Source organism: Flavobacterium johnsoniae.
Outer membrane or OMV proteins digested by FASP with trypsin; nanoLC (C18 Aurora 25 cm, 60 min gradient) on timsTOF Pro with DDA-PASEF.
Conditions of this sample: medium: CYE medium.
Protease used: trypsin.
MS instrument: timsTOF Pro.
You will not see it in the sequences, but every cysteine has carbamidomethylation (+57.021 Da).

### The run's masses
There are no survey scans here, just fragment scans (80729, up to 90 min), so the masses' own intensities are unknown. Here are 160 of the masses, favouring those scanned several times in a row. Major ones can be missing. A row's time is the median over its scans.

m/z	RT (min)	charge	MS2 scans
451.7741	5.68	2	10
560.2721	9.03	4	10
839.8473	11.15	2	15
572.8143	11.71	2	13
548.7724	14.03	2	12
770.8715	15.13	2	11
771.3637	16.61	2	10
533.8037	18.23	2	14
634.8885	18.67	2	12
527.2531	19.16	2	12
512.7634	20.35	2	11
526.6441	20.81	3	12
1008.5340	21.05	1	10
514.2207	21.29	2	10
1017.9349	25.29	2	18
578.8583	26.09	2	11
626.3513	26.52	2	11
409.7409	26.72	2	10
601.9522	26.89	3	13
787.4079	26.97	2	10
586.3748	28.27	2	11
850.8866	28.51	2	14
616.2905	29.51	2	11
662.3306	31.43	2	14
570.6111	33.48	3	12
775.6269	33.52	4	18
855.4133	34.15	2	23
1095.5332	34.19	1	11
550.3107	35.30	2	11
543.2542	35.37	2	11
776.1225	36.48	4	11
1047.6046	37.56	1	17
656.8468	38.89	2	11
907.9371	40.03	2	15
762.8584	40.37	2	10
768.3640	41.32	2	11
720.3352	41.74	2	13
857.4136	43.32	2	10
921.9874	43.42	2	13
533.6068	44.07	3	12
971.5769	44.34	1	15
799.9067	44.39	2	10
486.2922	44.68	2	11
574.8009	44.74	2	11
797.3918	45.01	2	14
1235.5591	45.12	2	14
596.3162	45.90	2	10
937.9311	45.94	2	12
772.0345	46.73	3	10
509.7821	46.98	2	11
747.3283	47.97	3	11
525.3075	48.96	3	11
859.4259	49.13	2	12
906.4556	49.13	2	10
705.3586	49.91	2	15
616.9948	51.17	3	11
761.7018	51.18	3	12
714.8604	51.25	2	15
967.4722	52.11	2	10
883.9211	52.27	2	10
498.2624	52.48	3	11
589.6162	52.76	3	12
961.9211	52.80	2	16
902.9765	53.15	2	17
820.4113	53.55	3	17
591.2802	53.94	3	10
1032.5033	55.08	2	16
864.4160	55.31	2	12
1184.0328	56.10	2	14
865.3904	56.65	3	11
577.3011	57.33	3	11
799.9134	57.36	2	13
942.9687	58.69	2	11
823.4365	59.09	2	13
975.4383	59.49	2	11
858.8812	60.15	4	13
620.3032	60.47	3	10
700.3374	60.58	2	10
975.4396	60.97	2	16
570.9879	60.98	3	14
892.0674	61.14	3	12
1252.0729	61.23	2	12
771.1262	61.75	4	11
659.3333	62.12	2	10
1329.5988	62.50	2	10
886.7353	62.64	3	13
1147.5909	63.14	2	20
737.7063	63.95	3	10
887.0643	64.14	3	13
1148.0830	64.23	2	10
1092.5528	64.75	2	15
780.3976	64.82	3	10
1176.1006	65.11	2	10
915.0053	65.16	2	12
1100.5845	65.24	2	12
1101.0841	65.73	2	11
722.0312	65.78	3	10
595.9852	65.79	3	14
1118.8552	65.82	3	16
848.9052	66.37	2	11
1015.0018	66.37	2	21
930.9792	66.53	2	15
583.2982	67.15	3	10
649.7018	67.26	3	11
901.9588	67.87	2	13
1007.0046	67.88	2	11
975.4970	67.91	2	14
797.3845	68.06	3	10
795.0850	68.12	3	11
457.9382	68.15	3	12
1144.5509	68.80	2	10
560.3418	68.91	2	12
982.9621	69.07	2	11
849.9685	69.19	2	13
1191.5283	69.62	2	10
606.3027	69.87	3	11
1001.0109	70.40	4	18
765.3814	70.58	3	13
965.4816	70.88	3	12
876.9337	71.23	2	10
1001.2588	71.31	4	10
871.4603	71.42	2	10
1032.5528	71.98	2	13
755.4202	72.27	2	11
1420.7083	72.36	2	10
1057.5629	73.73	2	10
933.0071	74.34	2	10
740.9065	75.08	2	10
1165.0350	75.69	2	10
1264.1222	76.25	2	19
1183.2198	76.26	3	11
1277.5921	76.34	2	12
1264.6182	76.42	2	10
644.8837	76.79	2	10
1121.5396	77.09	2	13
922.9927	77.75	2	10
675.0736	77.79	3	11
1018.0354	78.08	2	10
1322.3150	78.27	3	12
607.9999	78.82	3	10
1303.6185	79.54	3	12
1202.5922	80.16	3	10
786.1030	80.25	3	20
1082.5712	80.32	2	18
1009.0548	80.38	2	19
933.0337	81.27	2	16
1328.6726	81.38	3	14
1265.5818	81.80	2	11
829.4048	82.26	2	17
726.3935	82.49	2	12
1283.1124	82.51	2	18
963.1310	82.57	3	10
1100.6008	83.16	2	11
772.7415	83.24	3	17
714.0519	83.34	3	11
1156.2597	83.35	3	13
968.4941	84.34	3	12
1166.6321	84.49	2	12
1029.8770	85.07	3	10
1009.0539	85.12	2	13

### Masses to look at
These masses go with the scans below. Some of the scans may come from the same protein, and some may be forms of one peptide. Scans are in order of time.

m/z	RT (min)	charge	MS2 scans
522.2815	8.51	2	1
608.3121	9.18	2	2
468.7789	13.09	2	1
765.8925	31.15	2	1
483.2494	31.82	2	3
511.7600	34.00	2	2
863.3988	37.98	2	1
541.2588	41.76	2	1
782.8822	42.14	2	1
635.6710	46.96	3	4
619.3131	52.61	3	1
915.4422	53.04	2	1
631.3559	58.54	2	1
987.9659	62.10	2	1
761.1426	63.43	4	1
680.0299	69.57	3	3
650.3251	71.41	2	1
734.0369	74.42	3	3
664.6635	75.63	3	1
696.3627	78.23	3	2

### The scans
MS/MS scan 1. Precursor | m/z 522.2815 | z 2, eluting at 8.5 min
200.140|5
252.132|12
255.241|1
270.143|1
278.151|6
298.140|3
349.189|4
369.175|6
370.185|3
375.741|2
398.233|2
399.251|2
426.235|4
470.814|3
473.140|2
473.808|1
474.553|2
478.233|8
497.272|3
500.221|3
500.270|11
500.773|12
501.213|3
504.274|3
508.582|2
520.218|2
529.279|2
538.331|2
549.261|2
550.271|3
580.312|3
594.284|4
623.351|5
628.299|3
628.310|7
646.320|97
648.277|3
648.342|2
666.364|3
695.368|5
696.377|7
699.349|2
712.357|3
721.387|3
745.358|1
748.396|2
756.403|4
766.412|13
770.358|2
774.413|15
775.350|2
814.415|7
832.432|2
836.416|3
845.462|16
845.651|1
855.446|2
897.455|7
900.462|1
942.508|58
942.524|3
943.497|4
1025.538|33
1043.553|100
Ions assigned: 278.151 = y2, 349.189 = y3, 478.233 = y4, 549.261 = y5, 646.320 = y6, 774.413 = y7, 845.462 = y8, 942.508 = y9, 270.143 = b3, 398.233 = b4, 695.368 = b7, 766.412 = b8, 897.455 = b9, 628.310 = y6-H2O, 756.403 = y7-H2O, 252.132 = b3-H2O, 748.396 = b8-H2O, 1043.553 = prec, 200.140 = int(AK), 298.140 = int(PAE), 369.175 = int(PAEA), 426.235 = int(KPAE)
Putative peptide: TPAKPAEAMK
Posterior probability: 99%
Other contenders: n/a
Source protein: AsmA-like C-terminal region (SAMN05444388_101196, A0A1M5G061)

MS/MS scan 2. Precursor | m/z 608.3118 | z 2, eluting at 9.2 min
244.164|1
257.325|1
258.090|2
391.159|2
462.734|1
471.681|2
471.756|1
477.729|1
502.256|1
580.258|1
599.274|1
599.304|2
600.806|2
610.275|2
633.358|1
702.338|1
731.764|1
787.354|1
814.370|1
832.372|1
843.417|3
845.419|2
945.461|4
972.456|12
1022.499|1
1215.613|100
Ions assigned: 244.164 = y2, 471.756 = y9++, 843.417 = b8, 972.456 = b9, 477.729 = b9-H2O++, 599.304 = prec-H2O++, 1215.613 = prec
Putative peptide: ICARPSGTEPK
Posterior probability: 90%
Other contenders: n/a
Source protein: Phosphomannomutase (SAMN05444388_10393, A0A1M5KJH4)

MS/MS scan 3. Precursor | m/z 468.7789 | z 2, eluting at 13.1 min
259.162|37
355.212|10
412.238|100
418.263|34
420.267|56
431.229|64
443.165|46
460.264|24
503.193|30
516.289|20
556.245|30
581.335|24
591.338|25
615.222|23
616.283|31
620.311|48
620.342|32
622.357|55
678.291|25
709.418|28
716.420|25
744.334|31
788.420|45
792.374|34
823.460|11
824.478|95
Ions assigned: 418.263 = y4, 581.335 = y5, 709.418 = y6, 355.212 = y6++, 823.460 = y7, 412.238 = y7++, 620.342 = b5, 460.264 = prec-NH3++
Putative peptide: INKYTLGK
Posterior probability: 99%
Other contenders: n/a
Source protein: Phosphomannomutase (SAMN05444388_10393, A0A1M5KJH4)

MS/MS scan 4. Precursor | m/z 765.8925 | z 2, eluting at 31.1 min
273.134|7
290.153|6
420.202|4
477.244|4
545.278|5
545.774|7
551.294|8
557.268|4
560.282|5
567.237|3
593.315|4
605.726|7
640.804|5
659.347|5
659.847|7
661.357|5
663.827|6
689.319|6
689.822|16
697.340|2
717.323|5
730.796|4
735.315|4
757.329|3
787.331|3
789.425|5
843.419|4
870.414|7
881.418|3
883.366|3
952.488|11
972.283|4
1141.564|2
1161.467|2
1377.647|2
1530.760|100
Ions assigned: 477.244 = y5, 789.425 = y8, 952.488 = y9, 545.278 = y10++, 870.414 = b7, 1141.564 = b10
Putative peptide: DVVQHYQALSSAGR
Posterior probability: 90%
Other contenders: n/a
Source protein: Phosphatidate phosphatase APP1 catalytic domain-containing protein (Fjoh_1861, A5FIS0)

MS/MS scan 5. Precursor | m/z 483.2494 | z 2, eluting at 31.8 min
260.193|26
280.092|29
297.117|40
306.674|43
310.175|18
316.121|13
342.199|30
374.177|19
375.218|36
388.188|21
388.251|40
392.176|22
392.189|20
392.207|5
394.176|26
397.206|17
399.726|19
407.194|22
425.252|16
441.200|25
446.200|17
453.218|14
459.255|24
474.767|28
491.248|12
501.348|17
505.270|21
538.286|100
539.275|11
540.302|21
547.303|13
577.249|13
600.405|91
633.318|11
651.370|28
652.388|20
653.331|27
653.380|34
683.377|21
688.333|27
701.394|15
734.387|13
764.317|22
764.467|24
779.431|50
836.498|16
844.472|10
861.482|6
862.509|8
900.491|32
Ions assigned: 260.193 = y2, 375.218 = y3, 538.286 = y4, 651.370 = y5, 779.431 = y6, 297.117 = b3-H2O
Putative peptide: EGQIYDLK
Posterior probability: 98%
Other contenders: n/a
Source protein: AsmA-like C-terminal region (SAMN05444388_101196, A0A1M5G061)

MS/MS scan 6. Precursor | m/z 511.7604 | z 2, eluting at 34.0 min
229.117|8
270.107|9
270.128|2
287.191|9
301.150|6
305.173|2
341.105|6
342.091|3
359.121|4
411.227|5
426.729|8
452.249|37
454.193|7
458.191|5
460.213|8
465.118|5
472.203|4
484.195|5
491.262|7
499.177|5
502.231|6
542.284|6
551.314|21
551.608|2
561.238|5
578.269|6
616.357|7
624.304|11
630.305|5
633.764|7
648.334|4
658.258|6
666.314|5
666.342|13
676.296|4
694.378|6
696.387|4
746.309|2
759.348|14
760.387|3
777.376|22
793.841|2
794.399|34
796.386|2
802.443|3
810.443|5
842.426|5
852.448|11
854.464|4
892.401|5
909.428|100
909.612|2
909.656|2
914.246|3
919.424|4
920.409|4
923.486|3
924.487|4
Ions assigned: 452.249 = y4, 551.314 = y5, 666.342 = y6, 794.399 = y7, 909.428 = y8, 229.117 = b2, 472.203 = b4, 648.334 = y6-H2O, 777.376 = y7-NH3, 892.401 = y8-NH3, 454.193 = b4-H2O, 359.121 = int(DQD)
Putative peptide: IDQDVFSAK
Posterior probability: 99%
Other contenders: n/a
Source protein: AsmA-like C-terminal region (SAMN05444388_101196, A0A1M5G061)

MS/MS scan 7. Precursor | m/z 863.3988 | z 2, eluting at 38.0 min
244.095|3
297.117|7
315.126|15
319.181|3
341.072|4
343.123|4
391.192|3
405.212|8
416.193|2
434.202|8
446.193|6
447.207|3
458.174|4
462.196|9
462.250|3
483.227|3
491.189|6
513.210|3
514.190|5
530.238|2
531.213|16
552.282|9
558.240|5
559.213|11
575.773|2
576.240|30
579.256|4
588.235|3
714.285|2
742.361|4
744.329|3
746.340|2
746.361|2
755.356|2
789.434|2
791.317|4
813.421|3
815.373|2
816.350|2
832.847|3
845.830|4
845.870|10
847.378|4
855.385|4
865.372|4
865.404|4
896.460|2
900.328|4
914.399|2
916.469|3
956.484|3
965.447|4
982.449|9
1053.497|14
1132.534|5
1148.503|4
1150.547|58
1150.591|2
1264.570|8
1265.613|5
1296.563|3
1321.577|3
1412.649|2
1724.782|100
Ions assigned: 405.212 = y4, 552.282 = y5, 982.449 = y9, 1053.497 = y10, 1150.547 = y11, 575.773 = y11++, 1264.570 = y12, 244.095 = b2, 315.126 = b3, 462.196 = b4, 576.240 = b5, 744.329 = b7, 1321.577 = b12, 965.447 = y9-NH3, 483.227 = y9-NH3++, 1132.534 = y11-H2O, 297.117 = b3-H2O, 558.240 = b5-H2O, 559.213 = b5-NH3, 914.399 = b9-H2O, 434.202 = a4
Putative peptide: ENAFNPASTNQFSGNK
Posterior probability: 99%
Other contenders: n/a
Source protein: Outer membrane protein beta-barrel domain-containing protein (Fjoh_0072, A5FNV8)

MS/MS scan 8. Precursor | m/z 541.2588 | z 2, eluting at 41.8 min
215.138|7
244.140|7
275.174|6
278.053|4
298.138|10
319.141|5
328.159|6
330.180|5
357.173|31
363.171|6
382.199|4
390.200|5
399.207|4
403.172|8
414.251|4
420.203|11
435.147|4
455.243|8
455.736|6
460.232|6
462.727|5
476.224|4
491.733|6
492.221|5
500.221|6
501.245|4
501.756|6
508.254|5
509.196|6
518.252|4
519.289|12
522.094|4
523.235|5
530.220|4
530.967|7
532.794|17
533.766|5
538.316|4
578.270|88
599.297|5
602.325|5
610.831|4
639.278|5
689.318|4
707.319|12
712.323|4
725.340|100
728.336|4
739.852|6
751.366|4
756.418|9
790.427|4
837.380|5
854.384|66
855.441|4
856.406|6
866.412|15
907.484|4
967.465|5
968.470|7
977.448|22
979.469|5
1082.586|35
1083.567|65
Ions assigned: 420.203 = y4, 578.270 = y6, 725.340 = y7, 363.171 = y7++, 854.384 = y8, 967.465 = y9, 357.173 = b3, 403.172 = y4-NH3, 707.319 = y7-H2O, 390.200 = int(LEF)
Putative peptide: NLEFGTGGMR
Posterior probability: 99%
Other contenders: n/a
Source protein: Phosphomannomutase (SAMN05444388_10393, A0A1M5KJH4)

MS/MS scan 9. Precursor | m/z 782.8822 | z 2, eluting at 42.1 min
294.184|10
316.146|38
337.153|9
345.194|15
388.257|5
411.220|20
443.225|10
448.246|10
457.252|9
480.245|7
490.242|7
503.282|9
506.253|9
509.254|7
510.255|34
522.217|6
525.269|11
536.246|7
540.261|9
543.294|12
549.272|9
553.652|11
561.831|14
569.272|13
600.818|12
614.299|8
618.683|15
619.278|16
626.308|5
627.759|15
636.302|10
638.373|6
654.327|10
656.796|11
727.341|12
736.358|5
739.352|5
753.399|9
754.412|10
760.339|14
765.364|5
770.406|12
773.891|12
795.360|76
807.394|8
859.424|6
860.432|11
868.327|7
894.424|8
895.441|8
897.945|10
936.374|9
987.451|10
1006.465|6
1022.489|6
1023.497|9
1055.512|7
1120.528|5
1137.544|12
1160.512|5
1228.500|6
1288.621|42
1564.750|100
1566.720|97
Ions assigned: 294.184 = y2, 510.255 = y4, 795.360 = y7, 894.424 = y8, 1022.489 = y9, 316.146 = b3, 770.406 = b7, 1055.512 = b10, 411.220 = b4-H2O, 525.269 = b5-H2O, 773.891 = prec-H2O++, 1564.750 = prec, 443.225 = int(SLNQ)
Putative peptide: LDSLNQVGNNESFK
Posterior probability: 90%
Other contenders: n/a
Source protein: ApeA N-terminal domain-containing protein (Fjoh_3533, A5FE29)

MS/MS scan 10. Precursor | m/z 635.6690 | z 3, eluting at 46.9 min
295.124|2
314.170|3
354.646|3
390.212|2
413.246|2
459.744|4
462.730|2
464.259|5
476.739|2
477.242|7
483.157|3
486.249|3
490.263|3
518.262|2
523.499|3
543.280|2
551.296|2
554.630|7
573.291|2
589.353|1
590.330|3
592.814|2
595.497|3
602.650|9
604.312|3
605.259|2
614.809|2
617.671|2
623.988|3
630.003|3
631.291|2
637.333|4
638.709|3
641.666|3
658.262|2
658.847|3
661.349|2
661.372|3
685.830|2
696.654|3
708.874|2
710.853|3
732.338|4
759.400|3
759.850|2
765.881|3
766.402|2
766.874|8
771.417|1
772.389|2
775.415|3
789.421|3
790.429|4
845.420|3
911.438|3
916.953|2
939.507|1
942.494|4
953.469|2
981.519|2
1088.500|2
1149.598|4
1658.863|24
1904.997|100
Ions assigned: 390.212 = y4, 477.242 = y5, 590.330 = y6, 661.372 = y7, 789.421 = y8, 476.739 = y9++, 658.847 = y12++, 765.881 = y14++, 1658.863 = y15, 602.650 = y16+++, 490.263 = b4, 573.291 = y6-NH3, 771.417 = y8-H2O, 772.389 = y8-NH3, 630.003 = prec-NH3+++, 1904.997 = prec
Putative peptide: VFKDVVQHYQALSSAGR
Posterior probability: 99%
Other contenders: n/a
Source protein: Phosphatidate phosphatase APP1 catalytic domain-containing protein (Fjoh_1861, A5FIS0)

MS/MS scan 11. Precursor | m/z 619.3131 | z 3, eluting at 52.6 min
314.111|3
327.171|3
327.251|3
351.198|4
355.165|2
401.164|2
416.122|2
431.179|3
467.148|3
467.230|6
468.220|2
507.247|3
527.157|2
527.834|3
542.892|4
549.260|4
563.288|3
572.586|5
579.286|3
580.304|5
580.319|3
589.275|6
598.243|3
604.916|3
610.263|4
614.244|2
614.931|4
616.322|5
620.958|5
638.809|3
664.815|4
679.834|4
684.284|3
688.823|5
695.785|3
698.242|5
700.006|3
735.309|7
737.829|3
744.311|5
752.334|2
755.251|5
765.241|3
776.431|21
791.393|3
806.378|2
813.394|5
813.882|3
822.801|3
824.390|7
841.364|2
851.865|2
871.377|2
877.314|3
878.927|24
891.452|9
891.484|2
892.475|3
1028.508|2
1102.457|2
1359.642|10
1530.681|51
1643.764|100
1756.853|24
Ions assigned: 467.230 = y3, 580.304 = y4, 776.431 = y6, 891.452 = y7, 1028.508 = y8, 1530.681 = y13, 1643.764 = y14, 1756.853 = y15, 878.927 = y15++, 589.275 = b11++, 638.809 = b12++, 563.288 = y4-NH3, 813.394 = y14-H2O++, 813.882 = y14-NH3++, 401.164 = int(LGDD)
Putative peptide: VLLGDDSQHDPVLYER
Posterior probability: 99%
Other contenders: n/a
Source protein: Phosphatidate phosphatase APP1 catalytic domain-containing protein (Fjoh_1861, A5FIS0)

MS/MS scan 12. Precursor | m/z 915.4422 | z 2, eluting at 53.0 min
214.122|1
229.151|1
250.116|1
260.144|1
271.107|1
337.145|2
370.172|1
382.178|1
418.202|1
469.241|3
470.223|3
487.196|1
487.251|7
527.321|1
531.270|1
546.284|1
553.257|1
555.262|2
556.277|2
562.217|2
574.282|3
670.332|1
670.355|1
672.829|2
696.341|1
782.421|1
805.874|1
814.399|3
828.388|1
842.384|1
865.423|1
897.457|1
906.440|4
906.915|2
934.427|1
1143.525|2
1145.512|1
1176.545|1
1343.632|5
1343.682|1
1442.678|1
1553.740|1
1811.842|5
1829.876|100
Ions assigned: 555.262 = y4, 782.421 = y6, 897.457 = y7, 1143.525 = y9, 1343.632 = y11, 1442.678 = y12, 814.399 = y14++, 487.251 = b5, 574.282 = b6, 1176.545 = b11, 842.384 = b15++, 260.144 = y2-H2O, 805.874 = y14-NH3++, 370.172 = b4-H2O, 469.241 = b5-H2O, 470.223 = b5-NH3, 556.277 = b6-H2O, 670.332 = b7-NH3, 546.284 = a6, 906.440 = prec-H2O++, 906.915 = prec-NH3++, 1829.876 = prec
Putative peptide: TTANVSLDMDKVNYMK
Posterior probability: 99%
Other contenders: n/a
Source protein: AsmA-like C-terminal region (SAMN05444388_101196, A0A1M5G061)

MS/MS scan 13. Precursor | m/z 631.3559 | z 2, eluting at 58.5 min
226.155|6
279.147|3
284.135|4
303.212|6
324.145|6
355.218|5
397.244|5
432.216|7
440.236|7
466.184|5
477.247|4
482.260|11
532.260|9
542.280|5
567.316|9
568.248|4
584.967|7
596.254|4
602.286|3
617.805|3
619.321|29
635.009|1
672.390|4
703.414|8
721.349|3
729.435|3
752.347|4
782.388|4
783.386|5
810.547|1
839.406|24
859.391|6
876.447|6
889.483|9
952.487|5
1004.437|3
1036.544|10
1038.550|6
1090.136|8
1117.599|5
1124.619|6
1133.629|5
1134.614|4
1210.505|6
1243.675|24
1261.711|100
Ions assigned: 477.247 = y4, 703.414 = y6, 889.483 = y7, 1036.544 = y8, 1133.629 = y9, 567.316 = y9++, 226.155 = b2, 672.390 = b5, 355.218 = b3-H2O, 542.280 = b4-NH3, 1261.711 = prec
Putative peptide: KPFWIINTSR
Posterior probability: 99%
Other contenders: n/a
Source protein: D-3-phosphoglycerate dehydrogenase (SAMN05444388_10830, A0A1M5R7Q5)

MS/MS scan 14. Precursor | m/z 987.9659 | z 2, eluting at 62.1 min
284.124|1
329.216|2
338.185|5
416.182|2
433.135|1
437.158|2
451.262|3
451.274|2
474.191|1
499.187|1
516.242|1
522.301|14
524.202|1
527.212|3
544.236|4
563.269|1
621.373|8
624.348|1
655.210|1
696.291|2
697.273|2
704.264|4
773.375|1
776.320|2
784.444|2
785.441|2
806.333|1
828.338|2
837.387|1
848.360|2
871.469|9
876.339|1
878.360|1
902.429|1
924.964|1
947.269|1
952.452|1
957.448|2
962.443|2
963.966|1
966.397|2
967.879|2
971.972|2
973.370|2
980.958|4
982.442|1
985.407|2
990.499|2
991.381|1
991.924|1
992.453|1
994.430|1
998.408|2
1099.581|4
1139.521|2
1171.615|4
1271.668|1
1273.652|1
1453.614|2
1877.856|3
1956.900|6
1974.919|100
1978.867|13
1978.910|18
Ions assigned: 338.185 = y2, 451.262 = y3, 522.301 = y4, 621.373 = y5, 784.444 = y6, 871.469 = y7, 1099.581 = y9, 1271.668 = y11, 837.387 = y14++, 952.452 = y16++, 416.182 = b4, 544.236 = b5, 704.264 = b6, 876.339 = b8, 991.381 = b9, 1453.614 = b13, 284.124 = b3-H2O, 527.212 = b5-NH3, 973.370 = b9-H2O, 516.242 = a5, 848.360 = a8, 1974.919 = prec
Putative peptide: ATENQCTADLSYVAIYR
Posterior probability: 99%
Other contenders: n/a
Source protein: Uncharacterized protein (Fjoh_1903, A5FIM8)

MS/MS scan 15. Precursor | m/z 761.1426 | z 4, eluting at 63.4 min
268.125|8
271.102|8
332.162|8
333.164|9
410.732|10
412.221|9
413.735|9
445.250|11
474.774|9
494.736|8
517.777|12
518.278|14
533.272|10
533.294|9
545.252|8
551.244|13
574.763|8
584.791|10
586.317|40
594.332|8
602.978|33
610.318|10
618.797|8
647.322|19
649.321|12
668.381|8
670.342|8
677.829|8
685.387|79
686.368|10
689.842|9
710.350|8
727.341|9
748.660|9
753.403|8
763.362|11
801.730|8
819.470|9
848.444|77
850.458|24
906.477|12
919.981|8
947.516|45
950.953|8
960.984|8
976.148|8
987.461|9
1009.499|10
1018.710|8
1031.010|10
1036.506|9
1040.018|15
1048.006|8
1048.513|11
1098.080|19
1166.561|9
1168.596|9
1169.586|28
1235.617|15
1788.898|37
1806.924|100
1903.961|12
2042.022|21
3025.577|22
Ions assigned: 819.470 = y7, 906.477 = y8, 1168.596 = y10, 584.791 = y10++, 1806.924 = y16, 602.978 = y16+++, 960.984 = y17++, 1048.006 = y19++, 586.317 = b5, 685.387 = b6, 848.444 = b7, 947.516 = b8, 517.777 = b9++, 1235.617 = b11, 710.350 = b13++, 689.842 = y12-NH3++, 1788.898 = y16-H2O, 1903.961 = y17-NH3, 518.278 = b9++ isotope, 1048.513 = y19++ isotope
Putative peptide: KTDQLVYVSSNPSQVNIFDSNTESLKK
Posterior probability: 90%
Other contenders: n/a
Source protein: Hypothetical lipoprotein (Fjoh_1394, A5FK45)

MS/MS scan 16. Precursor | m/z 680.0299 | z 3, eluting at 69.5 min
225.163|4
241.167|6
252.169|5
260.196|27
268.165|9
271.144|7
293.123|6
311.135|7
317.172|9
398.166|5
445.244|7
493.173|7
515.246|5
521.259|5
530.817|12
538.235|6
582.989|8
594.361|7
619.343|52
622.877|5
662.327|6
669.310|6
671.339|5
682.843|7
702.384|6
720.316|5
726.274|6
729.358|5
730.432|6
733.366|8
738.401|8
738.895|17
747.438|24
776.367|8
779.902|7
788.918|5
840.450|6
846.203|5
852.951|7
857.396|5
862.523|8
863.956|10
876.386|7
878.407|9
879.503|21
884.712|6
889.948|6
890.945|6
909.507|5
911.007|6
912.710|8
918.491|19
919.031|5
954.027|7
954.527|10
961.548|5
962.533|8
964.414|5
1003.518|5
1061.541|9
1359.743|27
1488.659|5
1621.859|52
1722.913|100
Ions assigned: 260.196 = y2, 619.343 = y5, 747.438 = y6, 594.361 = y10++, 622.877 = y11++, 1359.743 = y12, 1621.859 = y14, 1722.913 = y15, 918.491 = y16++, 954.027 = y17++, 889.948 = b16++, 852.951 = y15-H2O++, 909.507 = y16-H2O++, 954.527 = y17++ isotope
Putative peptide: MALTFDDGKVNVKPFDIK
Posterior probability: 99%
Other contenders: n/a
Source protein: AsmA-like C-terminal region (SAMN05444388_101196, A0A1M5G061)

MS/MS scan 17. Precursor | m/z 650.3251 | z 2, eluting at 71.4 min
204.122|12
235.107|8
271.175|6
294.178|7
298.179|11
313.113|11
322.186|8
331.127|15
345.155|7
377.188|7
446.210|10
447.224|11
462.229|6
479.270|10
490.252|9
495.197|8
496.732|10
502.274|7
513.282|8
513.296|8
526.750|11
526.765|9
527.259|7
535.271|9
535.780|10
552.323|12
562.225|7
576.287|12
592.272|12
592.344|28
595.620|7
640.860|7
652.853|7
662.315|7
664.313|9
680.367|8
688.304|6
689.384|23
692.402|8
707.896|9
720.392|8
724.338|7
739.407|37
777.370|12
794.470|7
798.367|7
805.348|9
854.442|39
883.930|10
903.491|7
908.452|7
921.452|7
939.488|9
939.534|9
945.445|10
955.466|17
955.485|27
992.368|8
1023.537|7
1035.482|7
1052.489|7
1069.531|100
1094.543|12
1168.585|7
Ions assigned: 294.178 = y2, 479.270 = y4, 592.344 = y5, 739.407 = y6, 854.442 = y7, 955.485 = y8, 1069.531 = y9, 535.271 = y9++, 1168.585 = y10, 345.155 = b3, 446.210 = b4, 462.229 = y4-NH3, 1052.489 = y9-NH3, 526.750 = y9-NH3++, 576.287 = y10-NH3++, 313.113 = int(NTD-H2O), 331.127 = int(NTD)
Putative peptide: MVNTDFINAFK
Posterior probability: 99%
Other contenders: n/a
Source protein: D-3-phosphoglycerate dehydrogenase (SAMN05444388_10830, A0A1M5R7Q5)

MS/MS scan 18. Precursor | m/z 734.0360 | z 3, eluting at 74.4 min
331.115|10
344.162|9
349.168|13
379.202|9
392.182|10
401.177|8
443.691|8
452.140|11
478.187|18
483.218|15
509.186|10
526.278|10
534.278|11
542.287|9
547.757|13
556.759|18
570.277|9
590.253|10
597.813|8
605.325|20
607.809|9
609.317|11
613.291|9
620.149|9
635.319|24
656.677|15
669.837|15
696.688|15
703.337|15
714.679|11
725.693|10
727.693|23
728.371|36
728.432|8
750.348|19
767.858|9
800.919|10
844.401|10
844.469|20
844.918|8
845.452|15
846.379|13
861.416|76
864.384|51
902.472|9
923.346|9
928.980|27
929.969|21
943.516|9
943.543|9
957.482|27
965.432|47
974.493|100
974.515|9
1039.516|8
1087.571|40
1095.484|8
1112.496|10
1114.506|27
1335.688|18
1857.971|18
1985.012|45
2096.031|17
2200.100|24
Ions assigned: 534.278 = y4, 635.319 = y5, 750.348 = y6, 864.384 = y7, 965.432 = y8, 483.218 = y8++, 1112.496 = y9, 556.759 = y9++, 613.291 = y10++, 669.837 = y11++, 590.253 = b5, 861.416 = b8, 974.493 = b9, 1087.571 = b10, 1335.688 = b12, 846.379 = y7-H2O, 1095.484 = y9-NH3, 547.757 = y9-H2O++, 844.401 = b8-NH3, 957.482 = b9-NH3, 609.317 = b11-NH3++, 727.693 = prec-H2O+++, 478.187 = int(FTND)
Putative peptide: MDKNTTGLLLFTNDTDMIR as its M+1 isotope
Posterior probability: 90%
Other contenders: n/a
Source protein: Ribosomal large subunit pseudouridine synthase B (SAMN05444388_101561, A0A1M5GUI8)

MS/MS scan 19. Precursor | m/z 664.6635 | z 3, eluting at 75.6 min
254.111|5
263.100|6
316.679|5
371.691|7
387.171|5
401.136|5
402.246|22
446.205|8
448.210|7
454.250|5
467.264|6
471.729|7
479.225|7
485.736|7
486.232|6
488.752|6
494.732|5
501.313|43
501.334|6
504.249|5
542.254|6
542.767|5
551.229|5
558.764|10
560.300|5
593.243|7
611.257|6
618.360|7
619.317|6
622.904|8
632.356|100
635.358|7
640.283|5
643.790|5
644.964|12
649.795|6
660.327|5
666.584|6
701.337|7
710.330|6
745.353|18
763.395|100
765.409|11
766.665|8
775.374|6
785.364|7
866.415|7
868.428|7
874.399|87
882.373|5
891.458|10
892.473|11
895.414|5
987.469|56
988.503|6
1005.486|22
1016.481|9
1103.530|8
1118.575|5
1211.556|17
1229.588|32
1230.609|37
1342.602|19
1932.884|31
Ions assigned: 402.246 = y3, 501.313 = y4, 632.356 = y5, 316.679 = y5++, 763.395 = y6, 891.458 = y7, 1005.486 = y8, 1118.575 = y9, 446.205 = b4, 745.353 = b7, 874.399 = b8, 987.469 = b9, 1229.588 = b11, 494.732 = y8-NH3++, 1230.609 = y10-NH3, 895.414 = y15-NH3++, 485.736 = b9-NH3++, 542.254 = b10-H2O++, 1211.556 = b11-H2O, 1342.602 = b12-H2O
Putative peptide: KGMEGLEEINQMMVNLR
Posterior probability: 99%
Other contenders: n/a
Source protein: Phosphomannomutase (SAMN05444388_10393, A0A1M5KJH4)

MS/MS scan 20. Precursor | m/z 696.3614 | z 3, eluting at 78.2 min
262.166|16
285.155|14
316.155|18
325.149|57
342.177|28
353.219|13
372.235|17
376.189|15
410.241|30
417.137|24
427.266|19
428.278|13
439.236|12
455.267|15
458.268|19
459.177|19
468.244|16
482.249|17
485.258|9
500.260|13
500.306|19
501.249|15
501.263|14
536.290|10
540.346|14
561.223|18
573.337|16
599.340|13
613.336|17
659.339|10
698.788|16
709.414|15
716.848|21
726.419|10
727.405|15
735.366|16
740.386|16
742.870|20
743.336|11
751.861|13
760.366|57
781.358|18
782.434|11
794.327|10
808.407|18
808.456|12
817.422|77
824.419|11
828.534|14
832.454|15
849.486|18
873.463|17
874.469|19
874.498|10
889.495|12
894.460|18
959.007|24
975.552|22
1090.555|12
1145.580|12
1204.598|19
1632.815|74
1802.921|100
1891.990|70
Ions assigned: 500.260 = y4, 613.336 = y5, 726.419 = y6, 1204.598 = y10, 659.339 = y11++, 716.848 = y12++, 760.366 = y13++, 1632.815 = y14, 873.463 = y15++, 1802.921 = y16, 285.155 = b3, 342.177 = b4, 455.267 = b5, 482.249 = y4-H2O, 536.290 = y9-H2O++, 751.861 = y13-NH3++, 808.407 = y14-NH3++, 325.149 = b4-NH3, 427.266 = a5
Putative peptide: GNLGIISDIDDTFLISHTR
Posterior probability: 99%
Other contenders: n/a
Source protein: Phosphatidate phosphatase APP1 catalytic domain-containing protein (Fjoh_1861, A5FIS0)

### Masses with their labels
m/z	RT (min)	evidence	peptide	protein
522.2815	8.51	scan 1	TPAKPAEAMK	AsmA-like C-terminal region (A0A1M5G061)
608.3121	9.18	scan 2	ICARPSGTEPK	Phosphomannomutase (A0A1M5KJH4)
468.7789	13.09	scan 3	INKYTLGK	Phosphomannomutase (A0A1M5KJH4)
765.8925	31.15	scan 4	DVVQHYQALSSAGR	Phosphatidate phosphatase APP1 catalytic domain-containing protein (A5FIS0)
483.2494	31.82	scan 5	EGQIYDLK	AsmA-like C-terminal region (A0A1M5G061)
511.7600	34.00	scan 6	IDQDVFSAK	AsmA-like C-terminal region (A0A1M5G061)
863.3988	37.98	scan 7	ENAFNPASTNQFSGNK	Outer membrane protein beta-barrel domain-containing protein (A5FNV8)
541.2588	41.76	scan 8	NLEFGTGGMR	Phosphomannomutase (A0A1M5KJH4)
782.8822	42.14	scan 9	LDSLNQVGNNESFK	ApeA N-terminal domain-containing protein (A5FE29)
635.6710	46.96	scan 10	VFKDVVQHYQALSSAGR	Phosphatidate phosphatase APP1 catalytic domain-containing protein (A5FIS0)
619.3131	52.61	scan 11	VLLGDDSQHDPVLYER	Phosphatidate phosphatase APP1 catalytic domain-containing protein (A5FIS0)
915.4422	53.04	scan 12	TTANVSLDMDKVNYMK	AsmA-like C-terminal region (A0A1M5G061)
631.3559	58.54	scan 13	KPFWIINTSR	D-3-phosphoglycerate dehydrogenase (A0A1M5R7Q5)
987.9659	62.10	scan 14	ATENQCTADLSYVAIYR	Uncharacterized protein (A5FIM8)
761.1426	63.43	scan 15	KTDQLVYVSSNPSQVNIFDSNTESLKK	Hypothetical lipoprotein (A5FK45)
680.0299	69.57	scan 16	MALTFDDGKVNVKPFDIK	AsmA-like C-terminal region (A0A1M5G061)
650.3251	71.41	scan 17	MVNTDFINAFK	D-3-phosphoglycerate dehydrogenase (A0A1M5R7Q5)
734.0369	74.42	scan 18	MDKNTTGLLLFTNDTDMIR as its M+1 isotope	Ribosomal large subunit pseudouridine synthase B (A0A1M5GUI8)
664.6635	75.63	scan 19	KGMEGLEEINQMMVNLR	Phosphomannomutase (A0A1M5KJH4)
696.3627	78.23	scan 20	GNLGIISDIDDTFLISHTR	Phosphatidate phosphatase APP1 catalytic domain-containing protein (A5FIS0)

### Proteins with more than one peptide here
- Scans 1, 5, 6, 12 and 16: 5 peptides of AsmA-like C-terminal region (SAMN05444388_101196, A0A1M5G061). These scans cover residues 199-214, 258-265, 365-373, 532-541 and 707-724 of its 867 residues.
- Scans 2, 3, 8 and 19: 4 peptides of Phosphomannomutase (SAMN05444388_10393, A0A1M5KJH4). These scans cover residues 45-54, 64-71, 459-475 and 527-537 of its 575 residues.
- Scans 4, 10, 11 and 20: 4 peptides of Phosphatidate phosphatase APP1 catalytic domain-containing protein (Fjoh_1861, A5FIS0). These scans cover residues 116-134, 153-169 and 246-261 of its 320 residues.
- Scans 13 and 17: 2 peptides of D-3-phosphoglycerate dehydrogenase (SAMN05444388_10830, A0A1M5R7Q5). These scans cover residues 209-229 of its 314 residues.